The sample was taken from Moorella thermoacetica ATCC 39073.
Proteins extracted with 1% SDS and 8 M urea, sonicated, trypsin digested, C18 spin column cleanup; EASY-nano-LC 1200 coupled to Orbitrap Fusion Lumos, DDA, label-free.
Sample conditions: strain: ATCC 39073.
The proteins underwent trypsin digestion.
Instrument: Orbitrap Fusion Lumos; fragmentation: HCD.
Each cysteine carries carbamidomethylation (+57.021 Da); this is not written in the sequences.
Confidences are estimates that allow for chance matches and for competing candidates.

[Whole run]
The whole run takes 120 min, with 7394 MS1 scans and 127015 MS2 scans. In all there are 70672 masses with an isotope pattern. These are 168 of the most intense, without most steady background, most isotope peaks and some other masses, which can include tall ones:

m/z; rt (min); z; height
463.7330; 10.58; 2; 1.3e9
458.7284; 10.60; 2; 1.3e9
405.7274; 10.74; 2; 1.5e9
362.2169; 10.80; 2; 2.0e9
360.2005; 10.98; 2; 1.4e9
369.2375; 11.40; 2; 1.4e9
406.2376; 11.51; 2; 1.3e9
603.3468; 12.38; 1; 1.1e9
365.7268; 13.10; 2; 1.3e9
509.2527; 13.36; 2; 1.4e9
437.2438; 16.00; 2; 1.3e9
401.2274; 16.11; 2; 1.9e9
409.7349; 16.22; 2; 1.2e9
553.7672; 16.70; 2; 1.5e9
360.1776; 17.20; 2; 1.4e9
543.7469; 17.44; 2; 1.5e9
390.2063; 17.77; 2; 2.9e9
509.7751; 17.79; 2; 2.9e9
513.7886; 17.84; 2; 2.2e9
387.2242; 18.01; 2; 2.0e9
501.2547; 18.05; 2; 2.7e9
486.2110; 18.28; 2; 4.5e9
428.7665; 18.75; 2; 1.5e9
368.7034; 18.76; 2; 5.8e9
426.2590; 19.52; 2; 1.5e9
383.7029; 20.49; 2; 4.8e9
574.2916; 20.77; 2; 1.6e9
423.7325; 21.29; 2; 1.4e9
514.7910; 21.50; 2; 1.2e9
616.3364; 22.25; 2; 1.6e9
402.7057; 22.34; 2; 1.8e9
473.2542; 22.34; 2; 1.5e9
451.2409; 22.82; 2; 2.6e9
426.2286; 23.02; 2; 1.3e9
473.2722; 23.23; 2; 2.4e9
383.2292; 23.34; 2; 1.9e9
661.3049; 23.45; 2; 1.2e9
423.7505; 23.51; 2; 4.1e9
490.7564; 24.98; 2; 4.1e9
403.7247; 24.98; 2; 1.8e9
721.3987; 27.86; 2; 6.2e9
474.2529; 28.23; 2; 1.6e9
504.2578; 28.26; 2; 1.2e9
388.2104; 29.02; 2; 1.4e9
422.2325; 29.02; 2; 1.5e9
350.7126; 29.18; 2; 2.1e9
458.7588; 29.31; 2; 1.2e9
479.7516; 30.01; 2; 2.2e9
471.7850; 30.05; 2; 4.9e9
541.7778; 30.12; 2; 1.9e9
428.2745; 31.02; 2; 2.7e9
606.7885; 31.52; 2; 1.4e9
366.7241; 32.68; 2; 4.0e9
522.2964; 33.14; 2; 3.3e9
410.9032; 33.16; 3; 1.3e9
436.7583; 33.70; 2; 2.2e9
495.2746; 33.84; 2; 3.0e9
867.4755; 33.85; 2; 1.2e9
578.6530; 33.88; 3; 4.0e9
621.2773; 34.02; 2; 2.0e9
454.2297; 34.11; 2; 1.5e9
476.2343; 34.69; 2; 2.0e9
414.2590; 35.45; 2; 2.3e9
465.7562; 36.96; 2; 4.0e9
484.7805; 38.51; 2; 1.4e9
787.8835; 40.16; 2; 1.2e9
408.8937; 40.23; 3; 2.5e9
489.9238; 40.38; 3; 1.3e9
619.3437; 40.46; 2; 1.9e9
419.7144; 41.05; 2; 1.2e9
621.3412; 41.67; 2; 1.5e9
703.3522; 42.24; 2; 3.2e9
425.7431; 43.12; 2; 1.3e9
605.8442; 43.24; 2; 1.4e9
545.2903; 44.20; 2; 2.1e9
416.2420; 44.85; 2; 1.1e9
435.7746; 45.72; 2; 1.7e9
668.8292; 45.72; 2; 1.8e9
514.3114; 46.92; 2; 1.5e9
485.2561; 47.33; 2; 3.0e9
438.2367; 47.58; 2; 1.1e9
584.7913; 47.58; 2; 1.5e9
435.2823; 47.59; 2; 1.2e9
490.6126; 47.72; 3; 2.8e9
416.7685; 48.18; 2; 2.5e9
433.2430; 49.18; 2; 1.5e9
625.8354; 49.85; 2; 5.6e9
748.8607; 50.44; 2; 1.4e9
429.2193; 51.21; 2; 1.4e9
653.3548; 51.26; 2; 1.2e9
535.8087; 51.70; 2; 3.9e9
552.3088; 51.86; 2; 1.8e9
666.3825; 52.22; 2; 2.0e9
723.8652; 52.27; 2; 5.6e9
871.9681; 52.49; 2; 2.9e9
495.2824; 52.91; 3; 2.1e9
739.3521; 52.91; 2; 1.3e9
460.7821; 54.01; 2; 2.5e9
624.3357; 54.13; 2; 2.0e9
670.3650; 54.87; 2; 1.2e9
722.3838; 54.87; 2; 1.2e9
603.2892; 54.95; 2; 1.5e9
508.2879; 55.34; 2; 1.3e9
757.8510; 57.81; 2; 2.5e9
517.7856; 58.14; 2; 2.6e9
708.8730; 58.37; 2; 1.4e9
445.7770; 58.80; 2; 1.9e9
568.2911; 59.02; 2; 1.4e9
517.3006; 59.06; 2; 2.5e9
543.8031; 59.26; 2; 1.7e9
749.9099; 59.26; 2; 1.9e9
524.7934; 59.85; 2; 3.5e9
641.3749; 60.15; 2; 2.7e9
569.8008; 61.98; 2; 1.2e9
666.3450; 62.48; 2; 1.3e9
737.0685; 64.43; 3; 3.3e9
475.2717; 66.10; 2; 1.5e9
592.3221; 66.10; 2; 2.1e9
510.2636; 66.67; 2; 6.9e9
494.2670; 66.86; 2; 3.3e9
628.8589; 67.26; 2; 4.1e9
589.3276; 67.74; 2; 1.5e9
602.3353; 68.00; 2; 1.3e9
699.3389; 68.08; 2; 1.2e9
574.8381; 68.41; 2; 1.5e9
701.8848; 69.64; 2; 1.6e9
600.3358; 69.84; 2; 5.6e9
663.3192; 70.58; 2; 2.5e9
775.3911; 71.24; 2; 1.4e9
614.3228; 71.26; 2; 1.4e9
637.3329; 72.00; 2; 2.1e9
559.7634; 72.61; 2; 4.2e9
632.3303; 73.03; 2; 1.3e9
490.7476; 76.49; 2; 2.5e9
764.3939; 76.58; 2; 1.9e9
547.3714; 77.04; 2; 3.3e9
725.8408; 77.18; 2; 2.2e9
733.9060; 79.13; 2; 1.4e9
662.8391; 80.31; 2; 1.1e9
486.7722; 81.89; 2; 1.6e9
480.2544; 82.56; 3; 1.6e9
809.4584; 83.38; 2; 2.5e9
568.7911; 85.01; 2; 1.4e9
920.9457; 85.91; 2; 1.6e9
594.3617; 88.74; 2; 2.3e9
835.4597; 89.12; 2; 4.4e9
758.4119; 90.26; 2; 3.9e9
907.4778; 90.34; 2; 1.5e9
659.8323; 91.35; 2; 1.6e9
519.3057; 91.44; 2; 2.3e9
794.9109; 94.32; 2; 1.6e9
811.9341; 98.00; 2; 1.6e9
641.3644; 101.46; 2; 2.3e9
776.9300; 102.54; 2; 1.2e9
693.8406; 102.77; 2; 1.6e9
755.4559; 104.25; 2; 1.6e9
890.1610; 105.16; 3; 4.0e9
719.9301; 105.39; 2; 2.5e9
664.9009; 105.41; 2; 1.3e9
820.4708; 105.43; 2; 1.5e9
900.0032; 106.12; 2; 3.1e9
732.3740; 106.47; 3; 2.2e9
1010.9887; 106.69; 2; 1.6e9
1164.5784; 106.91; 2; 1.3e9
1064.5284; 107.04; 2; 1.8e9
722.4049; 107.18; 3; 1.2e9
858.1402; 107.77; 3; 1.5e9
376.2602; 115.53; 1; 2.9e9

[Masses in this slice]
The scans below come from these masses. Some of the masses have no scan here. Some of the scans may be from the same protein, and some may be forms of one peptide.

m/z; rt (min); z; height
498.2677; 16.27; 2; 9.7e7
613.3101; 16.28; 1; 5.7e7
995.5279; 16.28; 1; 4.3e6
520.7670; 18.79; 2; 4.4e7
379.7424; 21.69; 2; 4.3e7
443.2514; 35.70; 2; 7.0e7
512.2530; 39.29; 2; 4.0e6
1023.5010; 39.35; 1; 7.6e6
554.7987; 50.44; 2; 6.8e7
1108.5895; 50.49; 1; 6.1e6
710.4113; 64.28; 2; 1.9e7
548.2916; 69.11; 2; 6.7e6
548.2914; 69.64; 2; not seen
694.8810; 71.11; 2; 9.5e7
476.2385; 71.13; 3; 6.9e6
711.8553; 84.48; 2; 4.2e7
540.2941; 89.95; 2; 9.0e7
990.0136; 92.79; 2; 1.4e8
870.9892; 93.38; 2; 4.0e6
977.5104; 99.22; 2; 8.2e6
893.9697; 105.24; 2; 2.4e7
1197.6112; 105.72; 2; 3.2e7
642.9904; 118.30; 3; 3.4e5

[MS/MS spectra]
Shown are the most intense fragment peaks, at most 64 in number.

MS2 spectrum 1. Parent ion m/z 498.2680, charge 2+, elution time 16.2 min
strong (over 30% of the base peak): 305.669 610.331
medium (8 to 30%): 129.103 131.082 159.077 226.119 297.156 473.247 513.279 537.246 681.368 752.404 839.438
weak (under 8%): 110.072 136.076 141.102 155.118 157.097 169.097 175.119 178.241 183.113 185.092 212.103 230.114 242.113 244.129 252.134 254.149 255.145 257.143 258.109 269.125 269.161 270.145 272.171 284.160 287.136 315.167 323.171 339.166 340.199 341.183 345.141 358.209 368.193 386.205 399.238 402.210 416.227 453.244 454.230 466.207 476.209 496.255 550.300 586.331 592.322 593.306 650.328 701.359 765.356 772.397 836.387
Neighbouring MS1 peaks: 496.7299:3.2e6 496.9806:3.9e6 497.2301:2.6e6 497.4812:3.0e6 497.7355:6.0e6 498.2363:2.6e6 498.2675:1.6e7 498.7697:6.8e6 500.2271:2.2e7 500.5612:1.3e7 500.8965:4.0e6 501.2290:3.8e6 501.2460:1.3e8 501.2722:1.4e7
Potential peptides:
1. GVSAAPPGSPR, probability 0.99
From: 2-hydroxyglutaryl-CoA dehydratase, D-component (Moth_1446, Q2RII3)
Fragment matches: y1 +R at 175.119 | y2 +P at 272.171 | y4 +GS at 416.227 | y5 +P at 513.279 | y5++ at 257.143 | y6 +P at 610.331 | y6++ at 305.669 | y7 +A at 681.368 | y8 +A at 752.404 | y9 +S at 839.438 | b2 +GV at 157.097 | b3 +S at 244.129 | b4 +A at 315.167 | b5 +A at 386.205 | y2-NH3 at 255.145 | y5-NH3 at 496.255 | y6-H2O at 592.322 | y6-NH3 at 593.306 | b3-H2O at 226.119 | b4-H2O at 297.156 | b5-H2O at 368.193 | a2 at 129.103 | a5 at 358.209 | int SA-CO at 131.082 | int AP-CO at 141.102 | int SA at 159.077 | int AP at 169.097 | int SP at 185.092 | int SAA-H2O at 212.103 | int SAA at 230.114 | int PGS at 242.113 | int PPG at 252.134 | int APPG at 323.171 | int PPGS at 339.166

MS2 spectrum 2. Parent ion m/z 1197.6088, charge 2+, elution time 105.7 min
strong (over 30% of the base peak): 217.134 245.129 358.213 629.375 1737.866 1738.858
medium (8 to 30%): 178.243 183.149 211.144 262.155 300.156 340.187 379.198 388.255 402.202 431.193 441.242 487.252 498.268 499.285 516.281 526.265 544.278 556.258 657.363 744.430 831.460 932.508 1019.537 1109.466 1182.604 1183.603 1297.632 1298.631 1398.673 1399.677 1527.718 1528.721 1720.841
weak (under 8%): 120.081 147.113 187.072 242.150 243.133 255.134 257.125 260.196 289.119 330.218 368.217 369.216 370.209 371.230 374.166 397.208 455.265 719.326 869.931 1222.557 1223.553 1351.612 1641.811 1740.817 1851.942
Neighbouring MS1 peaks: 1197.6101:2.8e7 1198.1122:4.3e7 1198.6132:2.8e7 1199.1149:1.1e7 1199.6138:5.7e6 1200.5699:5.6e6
Potential peptides:
1. EGLPFLPIETDYSTSDLQQLK, probability 0.99
From: 2-hydroxyglutaryl-CoA dehydratase, D-component (Moth_1446, Q2RII3)
Fragment matches: y1 +K at 147.113 | y2 +L at 260.196 | y3 +Q at 388.255 | y6 +DLQ at 744.430 | y7 +S at 831.460 | y8 +T at 932.508 | y9 +S at 1019.537 | y10 +Y at 1182.604 | y11 +D at 1297.632 | y12 +T at 1398.673 | y13 +E at 1527.718 | y15 +PI at 1737.866 | b2 +EG at 187.072 | b3 +L at 300.156 | b4 +P at 397.208 | b5 +F at 544.278 | b6 +L at 657.363 | y3-NH3 at 371.230 | y4-NH3 at 499.285 | y15-NH3 at 1720.841 | b4-H2O at 379.198 | b5-H2O at 526.265 | a4 at 369.216 | a5 at 516.281 | int PIE at 340.187 | int LPF at 358.213 | int LQQ at 370.209 | int PFLP at 455.265 | int PIETDY at 719.326 | immonium F at 120.081 | y10 M+1 at 1183.603 | y11 M+1 at 1298.631 | y12 M+1 at 1399.677 | y13 M+1 at 1528.721

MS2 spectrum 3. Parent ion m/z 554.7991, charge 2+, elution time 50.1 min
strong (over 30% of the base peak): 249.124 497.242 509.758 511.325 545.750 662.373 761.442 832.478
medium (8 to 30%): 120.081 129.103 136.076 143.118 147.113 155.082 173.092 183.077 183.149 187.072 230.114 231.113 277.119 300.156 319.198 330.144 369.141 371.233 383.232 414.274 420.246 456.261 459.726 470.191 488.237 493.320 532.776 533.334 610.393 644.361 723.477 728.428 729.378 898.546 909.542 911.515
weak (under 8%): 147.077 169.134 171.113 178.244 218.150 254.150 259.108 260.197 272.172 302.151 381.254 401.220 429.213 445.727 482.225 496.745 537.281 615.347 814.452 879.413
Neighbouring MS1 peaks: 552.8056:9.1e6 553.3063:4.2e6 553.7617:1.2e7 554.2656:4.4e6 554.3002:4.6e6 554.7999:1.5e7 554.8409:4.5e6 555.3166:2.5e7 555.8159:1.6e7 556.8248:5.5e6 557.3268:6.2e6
Potential peptides:
1. EFAVEITTAK, probability 0.99
From: 2-hydroxyglutaryl-CoA dehydratase, D-component (Moth_1446, Q2RII3)
Fragment matches: y1 +K at 147.113 | y2 +A at 218.150 | y3 +T at 319.198 | y4 +T at 420.246 | y5 +I at 533.334 | y6 +E at 662.373 | y7 +V at 761.442 | y8 +A at 832.478 | b2 +EF at 277.119 | y1-H2O at 129.103 | y6-H2O at 644.361 | b2-H2O at 259.108 | b3-H2O at 330.144 | b4-H2O at 429.213 | a2 at 249.124 | int AVE at 300.156 | immonium F at 120.081
Another precursor seems to contribute: EAGELVPPGLK/2 at m/z 555.31, with y2 at 260.197 | y4 at 414.274 | y5 at 511.325 | y6 at 610.393 | y7 at 723.477 | y9 at 909.542

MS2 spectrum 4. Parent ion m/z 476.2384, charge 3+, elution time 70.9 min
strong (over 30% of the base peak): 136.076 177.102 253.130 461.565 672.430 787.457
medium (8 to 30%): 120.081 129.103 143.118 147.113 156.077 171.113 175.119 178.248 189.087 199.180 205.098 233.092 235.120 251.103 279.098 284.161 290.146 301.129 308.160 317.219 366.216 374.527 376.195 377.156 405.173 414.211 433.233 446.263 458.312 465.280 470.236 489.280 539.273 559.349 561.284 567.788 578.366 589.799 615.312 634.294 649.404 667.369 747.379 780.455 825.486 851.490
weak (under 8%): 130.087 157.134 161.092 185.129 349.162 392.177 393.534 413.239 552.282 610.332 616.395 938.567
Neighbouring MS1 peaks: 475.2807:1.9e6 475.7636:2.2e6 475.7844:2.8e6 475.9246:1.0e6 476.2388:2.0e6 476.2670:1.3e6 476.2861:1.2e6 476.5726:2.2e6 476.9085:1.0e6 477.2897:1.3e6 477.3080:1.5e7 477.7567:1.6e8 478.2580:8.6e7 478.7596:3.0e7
Potential peptides:
1. GFTPDIAAGTAVIR with a calcium ion in place of two protons (+37.947 Da) (unlocalised), probability 0.40
From: 2-hydroxyglutaryl-CoA dehydratase, D-component (Moth_1446, Q2RII3), if the peptide is right
Fragment matches: y1 +R at 175.119 | y4 +AVI at 458.312 | y5 +T at 559.349 | y11++ at 561.284 | y11+++ at 374.527 | b2 +GF at 205.098 | y11-H2O++ at 552.282 | a2 at 177.102 | precursor-H2O+++ at 470.236 | immonium F at 120.081

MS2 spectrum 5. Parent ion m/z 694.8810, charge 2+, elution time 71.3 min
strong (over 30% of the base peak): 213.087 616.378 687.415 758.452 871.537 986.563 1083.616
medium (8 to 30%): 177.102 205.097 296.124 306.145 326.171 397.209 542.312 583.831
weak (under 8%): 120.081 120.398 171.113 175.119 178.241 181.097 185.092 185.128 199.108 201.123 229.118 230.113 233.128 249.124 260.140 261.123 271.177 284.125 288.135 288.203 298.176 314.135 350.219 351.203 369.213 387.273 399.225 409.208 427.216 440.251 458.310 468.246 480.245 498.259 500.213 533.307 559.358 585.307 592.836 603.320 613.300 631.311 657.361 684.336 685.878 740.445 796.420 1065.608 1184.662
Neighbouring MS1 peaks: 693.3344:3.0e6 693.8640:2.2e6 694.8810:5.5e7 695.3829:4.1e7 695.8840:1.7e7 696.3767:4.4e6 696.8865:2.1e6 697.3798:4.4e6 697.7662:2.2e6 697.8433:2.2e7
Potential peptides:
1. GFTPDIAAGTAVIR, probability 0.99
From: 2-hydroxyglutaryl-CoA dehydratase, D-component (Moth_1446, Q2RII3)
Fragment matches: y1 +R at 175.119 | y2 +I at 288.203 | y3 +V at 387.273 | y4 +A at 458.310 | y5 +T at 559.358 | y6 +G at 616.378 | y7 +A at 687.415 | y8 +A at 758.452 | y9 +I at 871.537 | y10 +D at 986.563 | y11 +P at 1083.616 | y11++ at 542.312 | y12 +T at 1184.662 | y12++ at 592.836 | b2 +GF at 205.097 | b3 +T at 306.145 | b6 +PDI at 631.311 | y2-NH3 at 271.177 | y8-H2O at 740.445 | y11-H2O at 1065.608 | y11-H2O++ at 533.307 | y12-H2O++ at 583.831 | y13-H2O++ at 657.361 | b3-H2O at 288.135 | b5-H2O at 500.213 | b6-H2O at 613.300 | b7-H2O at 684.336 | a2 at 177.102 | precursor-H2O++ at 685.878 | int AV at 171.113 | int TP-H2O at 181.097 | int PD-CO at 185.092 | int IA at 185.128 | int TP at 199.108 | int DI-CO at 201.123 | int PD at 213.087 | int DI at 229.118 | int AGT at 230.113 | int FT at 249.124 | int TPD-H2O at 296.124 | int TPD at 314.135 | int PDI at 326.171 | int PDIA at 397.209 | int TPDI at 427.216 | int PDIAA at 468.246 | immonium F at 120.081

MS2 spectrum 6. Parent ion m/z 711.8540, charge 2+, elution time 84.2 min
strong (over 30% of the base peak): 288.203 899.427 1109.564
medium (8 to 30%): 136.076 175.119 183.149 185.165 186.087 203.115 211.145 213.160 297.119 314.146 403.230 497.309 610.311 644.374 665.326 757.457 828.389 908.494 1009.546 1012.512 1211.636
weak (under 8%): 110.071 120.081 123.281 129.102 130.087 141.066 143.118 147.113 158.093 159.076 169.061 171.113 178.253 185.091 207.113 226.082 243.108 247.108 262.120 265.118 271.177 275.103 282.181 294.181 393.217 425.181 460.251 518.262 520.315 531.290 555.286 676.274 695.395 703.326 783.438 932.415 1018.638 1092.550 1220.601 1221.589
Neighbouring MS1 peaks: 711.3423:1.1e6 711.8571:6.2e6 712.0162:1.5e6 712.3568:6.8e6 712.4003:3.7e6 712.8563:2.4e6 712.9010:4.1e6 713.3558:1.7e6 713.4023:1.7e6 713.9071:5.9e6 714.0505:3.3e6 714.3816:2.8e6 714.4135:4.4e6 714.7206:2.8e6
Potential peptides:
1. ANQPLAYFDDLR, probability 0.99
From: 2-hydroxyglutaryl-CoA dehydratase, D-component (Moth_1446, Q2RII3)
Fragment matches: y1 +R at 175.119 | y2 +L at 288.203 | y3 +D at 403.230 | y4 +D at 518.262 | y5 +F at 665.326 | y6 +Y at 828.389 | y7 +A at 899.427 | y8 +L at 1012.512 | y9 +P at 1109.564 | y9++ at 555.286 | b2 +AN at 186.087 | b3 +Q at 314.146 | y2-NH3 at 271.177 | y10-NH3 at 1220.601 | y10-H2O++ at 610.311 | b2-NH3 at 169.061 | b3-NH3 at 297.119 | a2 at 158.093 | int PL-CO at 183.149 | int PL at 211.145 | int NQ at 243.108 | int PLA at 282.181 | immonium F at 120.081 | immonium Y at 136.076

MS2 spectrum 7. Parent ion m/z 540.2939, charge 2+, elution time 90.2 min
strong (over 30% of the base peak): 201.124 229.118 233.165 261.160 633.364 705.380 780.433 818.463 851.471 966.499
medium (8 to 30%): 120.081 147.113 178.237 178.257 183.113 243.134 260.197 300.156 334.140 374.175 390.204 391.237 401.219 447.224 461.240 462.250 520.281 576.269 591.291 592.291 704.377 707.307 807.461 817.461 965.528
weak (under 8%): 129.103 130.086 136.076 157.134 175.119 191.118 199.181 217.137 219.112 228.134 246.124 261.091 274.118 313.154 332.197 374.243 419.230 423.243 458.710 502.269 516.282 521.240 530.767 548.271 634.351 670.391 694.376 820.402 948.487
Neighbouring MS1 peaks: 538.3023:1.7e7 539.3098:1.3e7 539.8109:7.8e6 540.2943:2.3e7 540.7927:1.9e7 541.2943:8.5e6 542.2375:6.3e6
Potential peptides:
1. IDAFLEMIK, probability 0.99
From: 2-hydroxyglutaryl-CoA dehydratase, D-component (Moth_1446, Q2RII3)
Fragment matches: y1 +K at 147.113 | y2 +I at 260.197 | y3 +M at 391.237 | y4 +E at 520.281 | y5 +L at 633.364 | y6 +F at 780.433 | y7 +A at 851.471 | y8 +D at 966.499 | b2 +ID at 229.118 | b3 +A at 300.156 | b4 +F at 447.224 | y1-H2O at 129.103 | y1-NH3 at 130.086 | y4-H2O at 502.269 | y8-H2O at 948.487 | a2 at 201.124 | a4 at 419.230 | int AF-CO at 191.118 | int AF at 219.112 | int LE at 243.134 | int EM at 261.091 | int AFL at 332.197 | int DAF at 334.140 | int LEM at 374.175 | int FLE at 390.204 | int AFLE at 461.240 | int FLEM at 521.240 | immonium F at 120.081
Another precursor seems to contribute: IFIIEVMGR/2 at m/z 539.31, with y1 at 175.119 | b2 at 261.160 | b3 at 374.243 | y4 at 462.250 | y5 at 591.291 | y6 at 704.377 | y7 at 817.461

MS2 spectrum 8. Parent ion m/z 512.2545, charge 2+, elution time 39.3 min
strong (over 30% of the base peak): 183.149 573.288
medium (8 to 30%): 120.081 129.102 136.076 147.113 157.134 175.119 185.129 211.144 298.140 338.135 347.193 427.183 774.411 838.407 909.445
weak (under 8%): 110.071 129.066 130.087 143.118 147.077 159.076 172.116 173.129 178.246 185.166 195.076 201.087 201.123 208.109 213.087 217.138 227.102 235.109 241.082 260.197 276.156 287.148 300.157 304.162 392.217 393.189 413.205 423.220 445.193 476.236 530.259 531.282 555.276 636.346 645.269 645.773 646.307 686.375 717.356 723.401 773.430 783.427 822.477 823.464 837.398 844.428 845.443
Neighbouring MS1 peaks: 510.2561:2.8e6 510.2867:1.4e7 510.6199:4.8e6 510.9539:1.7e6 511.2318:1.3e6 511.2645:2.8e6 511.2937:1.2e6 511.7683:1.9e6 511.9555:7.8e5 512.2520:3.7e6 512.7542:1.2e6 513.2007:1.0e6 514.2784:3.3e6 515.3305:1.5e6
Potential peptides:
1. [Gln->pyro-Glu]-QEPIPEAEK, probability 0.99
From: 2-hydroxyglutaryl-CoA dehydratase, D-component (Moth_1446, Q2RII3)
Fragment matches: y1 +K at 147.113 | y2 +E at 276.156 | y3 +A at 347.193 | y4 +E at 476.236 | y5 +P at 573.288 | y5++ at 287.148 | y6 +I at 686.375 | y7 +P at 783.427 | y7++ at 392.217 | b2 +[Gln->pyro-Glu]-QE at 241.082 | b3 +P at 338.135 | y1-H2O at 129.102 | y1-NH3 at 130.087 | y5-H2O at 555.276 | b5-H2O at 530.259 | a2 at 213.087 | int PEA at 298.140 | int PEAE at 427.183

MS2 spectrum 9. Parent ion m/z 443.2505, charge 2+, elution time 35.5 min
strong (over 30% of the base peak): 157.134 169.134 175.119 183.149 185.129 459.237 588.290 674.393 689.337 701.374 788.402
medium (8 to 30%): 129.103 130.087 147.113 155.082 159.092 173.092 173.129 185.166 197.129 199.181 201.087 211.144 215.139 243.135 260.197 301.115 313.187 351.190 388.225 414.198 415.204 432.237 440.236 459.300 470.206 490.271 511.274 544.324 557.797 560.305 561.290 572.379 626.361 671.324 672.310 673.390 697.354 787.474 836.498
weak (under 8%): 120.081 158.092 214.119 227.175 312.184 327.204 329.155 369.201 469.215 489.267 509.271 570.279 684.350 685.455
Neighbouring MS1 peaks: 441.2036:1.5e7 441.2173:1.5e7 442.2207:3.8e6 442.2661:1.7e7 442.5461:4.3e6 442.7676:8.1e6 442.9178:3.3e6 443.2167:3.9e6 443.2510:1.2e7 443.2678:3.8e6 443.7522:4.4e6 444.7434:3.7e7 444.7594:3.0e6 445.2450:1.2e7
Potential peptides:
1. ALLEFHR, probability 0.70
From: 2-hydroxyglutaryl-CoA dehydratase, D-component (Moth_1446, Q2RII3), if the peptide is right
Fragment matches: y1 +R at 175.119 | y4 +EFH at 588.290 | y5 +L at 701.374 | y5++ at 351.190 | b2 +AL at 185.129 | y1-NH3 at 158.092 | y4-H2O at 570.279 | y5-NH3 at 684.350 | a2 at 157.134 | immonium F at 120.081

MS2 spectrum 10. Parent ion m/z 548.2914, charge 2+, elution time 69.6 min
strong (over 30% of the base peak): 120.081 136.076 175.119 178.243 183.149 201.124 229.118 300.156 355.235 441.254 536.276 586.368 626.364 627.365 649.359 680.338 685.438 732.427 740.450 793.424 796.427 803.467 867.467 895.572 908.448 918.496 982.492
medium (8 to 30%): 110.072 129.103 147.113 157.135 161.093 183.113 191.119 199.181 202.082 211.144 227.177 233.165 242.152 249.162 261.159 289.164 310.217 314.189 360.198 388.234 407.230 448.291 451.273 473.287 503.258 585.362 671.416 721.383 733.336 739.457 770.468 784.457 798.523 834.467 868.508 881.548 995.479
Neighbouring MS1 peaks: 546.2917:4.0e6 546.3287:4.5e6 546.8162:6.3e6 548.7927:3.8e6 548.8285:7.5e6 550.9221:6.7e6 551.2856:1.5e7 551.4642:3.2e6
Against scan 7, the neutral mass is about 15.99 Da heavier. Shared peaks include that scan's b2, b3 and y1. Shifted by that mass: scan 7's y3 to 407.230, y4 to 536.276, y5 to 649.359, y6 to 796.427, y7 to 867.467.
Potential peptides:
1. IDAFLEM[Oxidation]IK, probability 0.99
From: 2-hydroxyglutaryl-CoA dehydratase, D-component (Moth_1446, Q2RII3)
Fragment matches: y1 +K at 147.113 | y3 +M[Oxidation]I at 407.230 | y4 +E at 536.276 | y5 +L at 649.359 | y6 +F at 796.427 | y7 +A at 867.467 | y8 +D at 982.492 | b2 +ID at 229.118 | b3 +A at 300.156 | y1-H2O at 129.103 | y5-CH4SO at 585.362 | y6-CH4SO at 732.427 | y7-CH4SO at 803.467 | y8-CH4SO at 918.496 | a2 at 201.124 | immonium F at 120.081

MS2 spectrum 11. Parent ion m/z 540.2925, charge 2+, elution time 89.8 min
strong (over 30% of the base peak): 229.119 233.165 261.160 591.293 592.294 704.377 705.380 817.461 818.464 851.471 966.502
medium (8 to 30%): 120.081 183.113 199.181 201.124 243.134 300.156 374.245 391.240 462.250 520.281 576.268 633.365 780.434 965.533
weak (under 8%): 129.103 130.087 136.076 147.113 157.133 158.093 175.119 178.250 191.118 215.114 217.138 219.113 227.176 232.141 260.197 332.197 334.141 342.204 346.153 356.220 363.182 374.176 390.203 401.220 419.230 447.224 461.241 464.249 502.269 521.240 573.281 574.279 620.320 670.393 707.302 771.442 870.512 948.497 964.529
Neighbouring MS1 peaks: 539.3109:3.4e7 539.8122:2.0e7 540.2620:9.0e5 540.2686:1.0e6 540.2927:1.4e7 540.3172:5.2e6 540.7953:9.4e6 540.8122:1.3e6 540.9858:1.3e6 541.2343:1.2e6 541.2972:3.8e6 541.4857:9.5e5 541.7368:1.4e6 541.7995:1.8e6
Same precursor as scan 7 and at about the same time. The peaks in common include that scan's y1, y2, y3, y4, y5, y6, y7 and y8.
Potential peptides:
1. IDAFLEMIK, probability 0.99
From: 2-hydroxyglutaryl-CoA dehydratase, D-component (Moth_1446, Q2RII3)
Fragment matches: y1 +K at 147.113 | y2 +I at 260.197 | y3 +M at 391.240 | y4 +E at 520.281 | y5 +L at 633.365 | y6 +F at 780.434 | y7 +A at 851.471 | y8 +D at 966.502 | b2 +ID at 229.119 | b3 +A at 300.156 | b4 +F at 447.224 | y1-H2O at 129.103 | y1-NH3 at 130.087 | y4-H2O at 502.269 | a2 at 201.124 | a4 at 419.230 | int AFL at 332.197 | int DAF at 334.141 | int LEM at 374.176 | int FLE at 390.203 | int AFLE at 461.241 | immonium F at 120.081
Another precursor seems to contribute: IFIIEVMGR/2 at m/z 539.31, with y1 at 175.119 | y2 at 232.141 | b2 at 261.160 | y3 at 363.182 | b3 at 374.245 | y4 at 462.250 | y5 at 591.293 | y6 at 704.377 | y7 at 817.461 | y8 at 964.529

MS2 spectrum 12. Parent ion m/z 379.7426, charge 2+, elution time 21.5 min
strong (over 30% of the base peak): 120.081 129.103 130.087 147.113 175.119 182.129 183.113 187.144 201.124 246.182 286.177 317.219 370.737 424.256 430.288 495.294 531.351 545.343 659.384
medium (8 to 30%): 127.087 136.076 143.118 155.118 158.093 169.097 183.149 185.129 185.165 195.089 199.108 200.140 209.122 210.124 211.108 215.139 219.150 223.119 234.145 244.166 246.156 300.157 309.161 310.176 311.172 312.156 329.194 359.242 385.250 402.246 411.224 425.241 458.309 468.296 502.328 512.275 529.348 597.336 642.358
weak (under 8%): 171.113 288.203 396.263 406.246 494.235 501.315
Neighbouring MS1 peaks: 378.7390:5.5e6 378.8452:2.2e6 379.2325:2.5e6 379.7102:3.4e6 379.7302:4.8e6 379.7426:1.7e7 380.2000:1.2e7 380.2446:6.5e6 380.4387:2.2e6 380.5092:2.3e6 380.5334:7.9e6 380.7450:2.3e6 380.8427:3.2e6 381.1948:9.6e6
Potential peptides:
1. QVTLAVK, probability 0.95
From: 2-hydroxyglutaryl-CoA dehydratase, D-component (Moth_1446, Q2RII3)
Fragment matches: y1 +K at 147.113 | y2 +V at 246.182 | y3 +A at 317.219 | y5 +TL at 531.351 | y1-H2O at 129.103 | y1-NH3 at 130.087 | b2-H2O at 210.124 | b2-NH3 at 211.108 | b3-H2O at 311.172 | b3-NH3 at 312.156 | b4-H2O at 424.256 | b4-NH3 at 425.241 | b5-H2O at 495.294 | a2 at 200.140 | precursor-H2O++ at 370.737 | int TLA at 286.177

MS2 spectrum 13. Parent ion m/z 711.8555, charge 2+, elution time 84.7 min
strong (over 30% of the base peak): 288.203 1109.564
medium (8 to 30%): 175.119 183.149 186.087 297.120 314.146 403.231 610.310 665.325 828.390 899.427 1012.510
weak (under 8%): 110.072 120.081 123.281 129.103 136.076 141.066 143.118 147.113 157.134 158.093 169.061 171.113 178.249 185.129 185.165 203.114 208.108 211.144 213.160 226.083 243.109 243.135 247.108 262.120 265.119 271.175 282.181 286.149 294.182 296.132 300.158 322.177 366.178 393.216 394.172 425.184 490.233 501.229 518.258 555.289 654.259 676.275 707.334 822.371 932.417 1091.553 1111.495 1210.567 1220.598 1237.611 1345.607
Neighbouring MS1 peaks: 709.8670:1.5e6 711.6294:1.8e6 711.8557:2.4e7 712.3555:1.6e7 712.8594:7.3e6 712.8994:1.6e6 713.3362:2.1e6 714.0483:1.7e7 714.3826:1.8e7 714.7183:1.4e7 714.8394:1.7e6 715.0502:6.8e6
The same precursor as scan 6 and at about the same time. Shared peaks include that scan's y3, y4, y5, y6, y7, y8, y9 and y9++.
Potential peptides:
1. ANQPLAYFDDLR, probability 0.99
From: 2-hydroxyglutaryl-CoA dehydratase, D-component (Moth_1446, Q2RII3)
Fragment matches: y1 +R at 175.119 | y2 +L at 288.203 | y3 +D at 403.231 | y4 +D at 518.258 | y5 +F at 665.325 | y6 +Y at 828.390 | y7 +A at 899.427 | y8 +L at 1012.510 | y9 +P at 1109.564 | y9++ at 555.289 | b2 +AN at 186.087 | b3 +Q at 314.146 | y2-NH3 at 271.175 | y4-NH3 at 501.229 | y9-H2O at 1091.553 | y10-NH3 at 1220.598 | y10-H2O++ at 610.310 | b2-NH3 at 169.061 | b3-NH3 at 297.120 | b4-NH3 at 394.172 | a2 at 158.093 | a3 at 286.149 | int LA-CO at 157.134 | int PL-CO at 183.149 | int LA at 185.129 | int PL at 211.144 | int NQ at 243.109 | int PLA at 282.181 | immonium F at 120.081 | immonium Y at 136.076

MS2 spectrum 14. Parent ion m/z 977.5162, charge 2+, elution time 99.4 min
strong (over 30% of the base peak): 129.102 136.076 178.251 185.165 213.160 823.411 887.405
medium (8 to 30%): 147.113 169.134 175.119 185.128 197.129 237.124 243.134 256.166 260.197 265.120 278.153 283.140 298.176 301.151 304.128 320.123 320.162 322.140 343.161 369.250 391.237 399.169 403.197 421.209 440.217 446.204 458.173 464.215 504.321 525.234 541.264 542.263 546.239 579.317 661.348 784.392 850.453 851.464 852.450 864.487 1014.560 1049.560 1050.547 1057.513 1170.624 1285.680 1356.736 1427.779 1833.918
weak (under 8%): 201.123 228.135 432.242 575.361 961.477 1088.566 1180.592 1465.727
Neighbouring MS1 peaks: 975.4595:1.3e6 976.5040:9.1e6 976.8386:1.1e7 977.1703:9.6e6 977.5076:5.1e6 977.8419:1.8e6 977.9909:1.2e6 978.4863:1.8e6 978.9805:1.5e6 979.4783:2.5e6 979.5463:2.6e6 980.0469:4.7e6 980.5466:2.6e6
Potential peptides: unassigned
Part of the spectrum fits: IVVGYTYDGKPVTAGDLEAQGSMALLMK/3 at m/z 976.50, with y1 at 147.113 | b2 at 213.160 | y2 at 278.153 | b4 at 369.250 | y3 at 391.237 | y4 at 504.321 | y5 at 575.361 | y8 at 850.453

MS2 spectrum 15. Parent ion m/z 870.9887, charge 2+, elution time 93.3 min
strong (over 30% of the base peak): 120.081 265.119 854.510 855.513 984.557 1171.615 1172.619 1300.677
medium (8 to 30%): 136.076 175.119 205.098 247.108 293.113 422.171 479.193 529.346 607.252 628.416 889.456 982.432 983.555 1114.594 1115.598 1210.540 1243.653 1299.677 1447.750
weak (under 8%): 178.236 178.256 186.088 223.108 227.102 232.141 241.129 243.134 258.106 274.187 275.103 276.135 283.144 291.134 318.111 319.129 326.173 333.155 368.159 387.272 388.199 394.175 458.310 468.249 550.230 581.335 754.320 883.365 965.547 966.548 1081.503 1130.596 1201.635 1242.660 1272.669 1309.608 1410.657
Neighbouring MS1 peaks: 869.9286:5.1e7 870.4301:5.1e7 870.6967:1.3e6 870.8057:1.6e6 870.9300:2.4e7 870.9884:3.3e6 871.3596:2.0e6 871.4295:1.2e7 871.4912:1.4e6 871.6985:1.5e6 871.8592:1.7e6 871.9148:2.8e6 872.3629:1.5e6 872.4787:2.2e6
Potential peptides:
1. ELIIAAGAIPVSLCGTR, probability 0.85
From: 2-hydroxyglutaryl-CoA dehydratase, D-component (Moth_1446, Q2RII3)
Fragment matches: y1 +R at 175.119 | y8 at 889.456 | y11 +GAI at 1130.596 | y12 +A at 1201.635 | y13 +A at 1272.669 | b2 +EL at 243.134
Another precursor seems to contribute: EYFGAGMEPEVAAIVR/2 at m/z 869.93, with y2 at 274.187 | b2 at 293.113 | y3 at 387.272 | y4 at 458.310 | y5 at 529.346 | y6 at 628.416 | y8 at 854.510 | y9 at 983.555 | y10 at 1114.594 | y11 at 1171.615 | y12 at 1242.660 | y13 at 1299.677

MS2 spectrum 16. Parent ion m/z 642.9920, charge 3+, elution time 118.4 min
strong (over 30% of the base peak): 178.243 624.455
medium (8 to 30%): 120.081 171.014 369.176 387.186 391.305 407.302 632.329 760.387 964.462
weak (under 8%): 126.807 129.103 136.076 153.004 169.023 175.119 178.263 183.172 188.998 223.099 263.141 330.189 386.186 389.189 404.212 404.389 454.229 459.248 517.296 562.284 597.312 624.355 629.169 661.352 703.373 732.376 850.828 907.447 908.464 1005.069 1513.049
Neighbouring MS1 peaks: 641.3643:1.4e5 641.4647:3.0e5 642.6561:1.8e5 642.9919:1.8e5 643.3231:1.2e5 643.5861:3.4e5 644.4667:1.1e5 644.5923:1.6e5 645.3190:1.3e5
Potential peptides: unknown

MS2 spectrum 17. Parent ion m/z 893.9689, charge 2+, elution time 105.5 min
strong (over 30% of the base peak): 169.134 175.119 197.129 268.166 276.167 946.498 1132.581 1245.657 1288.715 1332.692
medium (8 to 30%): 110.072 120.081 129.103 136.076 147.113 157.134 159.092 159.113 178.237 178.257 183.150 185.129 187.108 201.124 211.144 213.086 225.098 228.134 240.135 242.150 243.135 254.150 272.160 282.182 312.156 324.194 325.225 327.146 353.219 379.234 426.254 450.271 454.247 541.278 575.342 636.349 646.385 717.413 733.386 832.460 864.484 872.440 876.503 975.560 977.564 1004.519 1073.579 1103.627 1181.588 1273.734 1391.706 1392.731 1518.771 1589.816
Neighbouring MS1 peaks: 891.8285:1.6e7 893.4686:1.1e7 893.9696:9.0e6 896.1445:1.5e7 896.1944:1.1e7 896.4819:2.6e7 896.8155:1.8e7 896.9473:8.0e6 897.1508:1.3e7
Potential peptides: no peptide assigned
Part of the spectrum fits: LASVQPDVIFAASLLDK/2 at m/z 894.00, with y1 at 147.113 | b2 at 185.129 | b3 at 272.160 | y5 at 575.342 | y7 at 717.413 | y8 at 864.484 | y9 at 977.564 | y12 at 1288.715

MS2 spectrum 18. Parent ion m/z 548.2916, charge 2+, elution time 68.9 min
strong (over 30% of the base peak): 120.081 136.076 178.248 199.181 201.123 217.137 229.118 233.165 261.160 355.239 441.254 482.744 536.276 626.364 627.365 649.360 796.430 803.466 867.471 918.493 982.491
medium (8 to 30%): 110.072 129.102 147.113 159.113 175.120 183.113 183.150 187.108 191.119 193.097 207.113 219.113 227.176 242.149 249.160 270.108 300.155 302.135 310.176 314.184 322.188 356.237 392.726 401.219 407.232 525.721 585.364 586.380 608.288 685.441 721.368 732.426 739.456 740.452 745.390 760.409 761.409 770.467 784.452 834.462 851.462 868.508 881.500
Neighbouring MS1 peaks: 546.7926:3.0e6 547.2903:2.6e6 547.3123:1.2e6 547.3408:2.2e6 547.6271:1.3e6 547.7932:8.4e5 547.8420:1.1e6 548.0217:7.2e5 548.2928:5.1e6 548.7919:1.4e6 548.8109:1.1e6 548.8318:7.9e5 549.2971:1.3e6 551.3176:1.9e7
Same precursor as scan 10. The peaks in common include that scan's b3, y1, y3, y4, y5, y6, y7 and y8.
Potential peptides:
1. IDAFLEM[Oxidation]IK, probability 0.99
From: 2-hydroxyglutaryl-CoA dehydratase, D-component (Moth_1446, Q2RII3)
Fragment matches: y1 +K at 147.113 | y3 +M[Oxidation]I at 407.232 | y4 +E at 536.276 | y5 +L at 649.360 | y6 +F at 796.430 | y7 +A at 867.471 | y8 +D at 982.491 | b2 +ID at 229.118 | b3 +A at 300.155 | y1-H2O at 129.102 | y5-CH4SO at 585.364 | y6-CH4SO at 732.426 | y7-CH4SO at 803.466 | y8-CH4SO at 918.493 | y8-H2O++ at 482.744 | a2 at 201.123 | immonium F at 120.081

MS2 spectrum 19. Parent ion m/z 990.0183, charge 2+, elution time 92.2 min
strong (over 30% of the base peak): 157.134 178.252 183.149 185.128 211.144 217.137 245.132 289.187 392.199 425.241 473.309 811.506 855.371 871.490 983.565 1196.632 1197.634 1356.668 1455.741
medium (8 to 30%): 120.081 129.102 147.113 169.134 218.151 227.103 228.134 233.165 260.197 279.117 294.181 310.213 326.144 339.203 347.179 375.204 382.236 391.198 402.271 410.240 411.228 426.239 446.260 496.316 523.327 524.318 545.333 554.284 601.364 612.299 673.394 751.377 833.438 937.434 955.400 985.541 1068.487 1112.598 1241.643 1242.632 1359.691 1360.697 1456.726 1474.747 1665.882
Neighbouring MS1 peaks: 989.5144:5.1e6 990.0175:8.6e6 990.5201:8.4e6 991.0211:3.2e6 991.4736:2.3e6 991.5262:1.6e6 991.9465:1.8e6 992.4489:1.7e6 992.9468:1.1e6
Potential peptides:
1. ALEPLVDEEGDPLQAIAAK, probability 0.99
From: 2-hydroxyglutaryl-CoA dehydratase, D-component (Moth_1446, Q2RII3)
Fragment matches: y1 +K at 147.113 | y2 +A at 218.151 | y3 +A at 289.187 | y4 +I at 402.271 | y5 +A at 473.309 | y6 +Q at 601.364 | y8 +PL at 811.506 | y10 +GD at 983.565 | y11 +E at 1112.598 | y12 +E at 1241.643 | y13 +D at 1356.668 | y14 +V at 1455.741 | y16 +PL at 1665.882 | y16++ at 833.438 | b2 +AL at 185.128 | b4 +EP at 411.228 | b5 +L at 524.318 | y1-H2O at 129.102 | a2 at 157.134 | a5 at 496.316 | int PLV at 310.213 | int PLQ at 339.203 | int PLQA at 410.240 | int PLVD at 425.241 | int PLQAI at 523.327 | int PLVDE at 554.284

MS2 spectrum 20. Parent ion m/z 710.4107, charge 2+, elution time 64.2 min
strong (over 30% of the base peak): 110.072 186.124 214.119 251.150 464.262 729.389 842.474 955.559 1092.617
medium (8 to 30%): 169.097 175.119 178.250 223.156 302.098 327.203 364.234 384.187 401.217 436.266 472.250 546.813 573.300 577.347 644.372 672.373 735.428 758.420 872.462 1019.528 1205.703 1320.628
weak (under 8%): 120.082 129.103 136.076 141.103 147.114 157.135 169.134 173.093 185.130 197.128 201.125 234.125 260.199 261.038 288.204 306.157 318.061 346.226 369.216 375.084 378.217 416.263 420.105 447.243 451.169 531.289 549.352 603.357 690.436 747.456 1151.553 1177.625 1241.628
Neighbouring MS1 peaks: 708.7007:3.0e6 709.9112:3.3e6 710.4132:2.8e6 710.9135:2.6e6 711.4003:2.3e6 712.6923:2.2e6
Potential peptides: unidentified

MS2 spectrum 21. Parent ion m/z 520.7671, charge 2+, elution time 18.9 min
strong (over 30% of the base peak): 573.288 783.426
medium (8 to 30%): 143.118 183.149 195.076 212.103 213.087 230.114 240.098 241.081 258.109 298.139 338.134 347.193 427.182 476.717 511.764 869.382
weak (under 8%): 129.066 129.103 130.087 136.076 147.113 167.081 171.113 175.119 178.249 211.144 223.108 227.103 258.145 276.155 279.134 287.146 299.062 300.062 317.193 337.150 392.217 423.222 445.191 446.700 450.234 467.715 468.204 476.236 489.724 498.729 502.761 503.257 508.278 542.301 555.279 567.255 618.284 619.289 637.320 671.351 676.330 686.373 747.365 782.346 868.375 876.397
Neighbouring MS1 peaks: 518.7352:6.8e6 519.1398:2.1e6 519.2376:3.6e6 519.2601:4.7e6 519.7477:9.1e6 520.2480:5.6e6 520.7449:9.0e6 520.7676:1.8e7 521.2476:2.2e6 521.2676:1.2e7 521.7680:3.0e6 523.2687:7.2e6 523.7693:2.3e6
Relative to scan 8, the neutral mass is about 17.03 Da heavier. The peaks in common include that scan's y2, y3, y4, y5, y5++, y6, y7 and y7++. Moved by the same mass: scan 8's b2 to 258.109.
Potential peptides:
1. QEPIPEAEK, probability 0.99
From: 2-hydroxyglutaryl-CoA dehydratase, D-component (Moth_1446, Q2RII3)
Fragment matches: y1 +K at 147.113 | y2 +E at 276.155 | y3 +A at 347.193 | y4 +E at 476.236 | y5 +P at 573.288 | y5++ at 287.146 | y6 +I at 686.373 | y7 +P at 783.426 | y7++ at 392.217 | b2 +QE at 258.109 | y1-H2O at 129.103 | y1-NH3 at 130.087 | y2-H2O at 258.145 | y5-H2O at 555.279 | b2-H2O at 240.098 | b2-NH3 at 241.081 | b3-H2O at 337.150 | b3-NH3 at 338.134 | b4-H2O at 450.234 | b6-H2O at 676.330 | b7-H2O at 747.365 | a2 at 230.114 | precursor-H2O++ at 511.764 | int PI-CO at 183.149 | int PI at 211.144 | int EP at 227.103 | int PEA at 298.139 | int PEAE at 427.182 | int PIPEA at 508.278 | int PIPEAE at 637.320
Another precursor seems to contribute: AVSYDADAAR/2 at m/z 519.75, with b2 at 171.113 | y1 at 175.119 | y3 at 317.193 | y5 at 503.257 | y6 at 618.284 | y8 at 868.375

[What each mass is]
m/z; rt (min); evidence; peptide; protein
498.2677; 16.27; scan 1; GVSAAPPGSPR; 2-hydroxyglutaryl-CoA dehydratase, D-component (Q2RII3)
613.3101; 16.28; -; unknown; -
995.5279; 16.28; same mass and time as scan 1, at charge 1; GVSAAPPGSPR; 2-hydroxyglutaryl-CoA dehydratase, D-component (Q2RII3)
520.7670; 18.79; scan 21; QEPIPEAEK; 2-hydroxyglutaryl-CoA dehydratase, D-component (Q2RII3)
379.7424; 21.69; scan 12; QVTLAVK; 2-hydroxyglutaryl-CoA dehydratase, D-component (Q2RII3)
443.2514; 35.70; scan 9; ALLEFHR (uncertain); 2-hydroxyglutaryl-CoA dehydratase, D-component (Q2RII3), if the peptide is right
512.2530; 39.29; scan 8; [Gln->pyro-Glu]-QEPIPEAEK; 2-hydroxyglutaryl-CoA dehydratase, D-component (Q2RII3)
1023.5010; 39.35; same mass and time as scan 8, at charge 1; [Gln->pyro-Glu]-QEPIPEAEK; 2-hydroxyglutaryl-CoA dehydratase, D-component (Q2RII3)
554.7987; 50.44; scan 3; EFAVEITTAK; 2-hydroxyglutaryl-CoA dehydratase, D-component (Q2RII3)
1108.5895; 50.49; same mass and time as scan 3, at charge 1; EFAVEITTAK; 2-hydroxyglutaryl-CoA dehydratase, D-component (Q2RII3)
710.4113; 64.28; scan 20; unknown; -
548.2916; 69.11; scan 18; IDAFLEM[Oxidation]IK; 2-hydroxyglutaryl-CoA dehydratase, D-component (Q2RII3)
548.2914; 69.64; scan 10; IDAFLEM[Oxidation]IK; 2-hydroxyglutaryl-CoA dehydratase, D-component (Q2RII3)
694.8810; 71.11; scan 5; GFTPDIAAGTAVIR; 2-hydroxyglutaryl-CoA dehydratase, D-component (Q2RII3)
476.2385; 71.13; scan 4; GFTPDIAAGTAVIR with a calcium ion in place of two protons (+37.947 Da) (unlocalised) (only a guess); 2-hydroxyglutaryl-CoA dehydratase, D-component (Q2RII3), if the peptide is right
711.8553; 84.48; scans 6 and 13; ANQPLAYFDDLR; 2-hydroxyglutaryl-CoA dehydratase, D-component (Q2RII3)
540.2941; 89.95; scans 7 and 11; IDAFLEMIK; 2-hydroxyglutaryl-CoA dehydratase, D-component (Q2RII3)
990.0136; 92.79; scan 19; ALEPLVDEEGDPLQAIAAK; 2-hydroxyglutaryl-CoA dehydratase, D-component (Q2RII3)
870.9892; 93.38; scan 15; ELIIAAGAIPVSLCGTR; 2-hydroxyglutaryl-CoA dehydratase, D-component (Q2RII3)
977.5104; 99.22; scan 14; unknown; -
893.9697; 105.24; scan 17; unknown; -
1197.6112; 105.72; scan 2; EGLPFLPIETDYSTSDLQQLK; 2-hydroxyglutaryl-CoA dehydratase, D-component (Q2RII3)
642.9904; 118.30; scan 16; unknown; -

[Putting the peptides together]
- Scans 1, 2, 3, 5, 6, 7, 8, 10, 11, 12, 13, 15, 18, 19 and 21: 10 peptides of 2-hydroxyglutaryl-CoA dehydratase, D-component (Moth_1446, Q2RII3). These scans cover residues 2-13, 41-66, 151-160, 202-222, 228-238, 275-293, 350-370 and 373-381 of its 381 residues. Scans 4 and 9 may belong here too.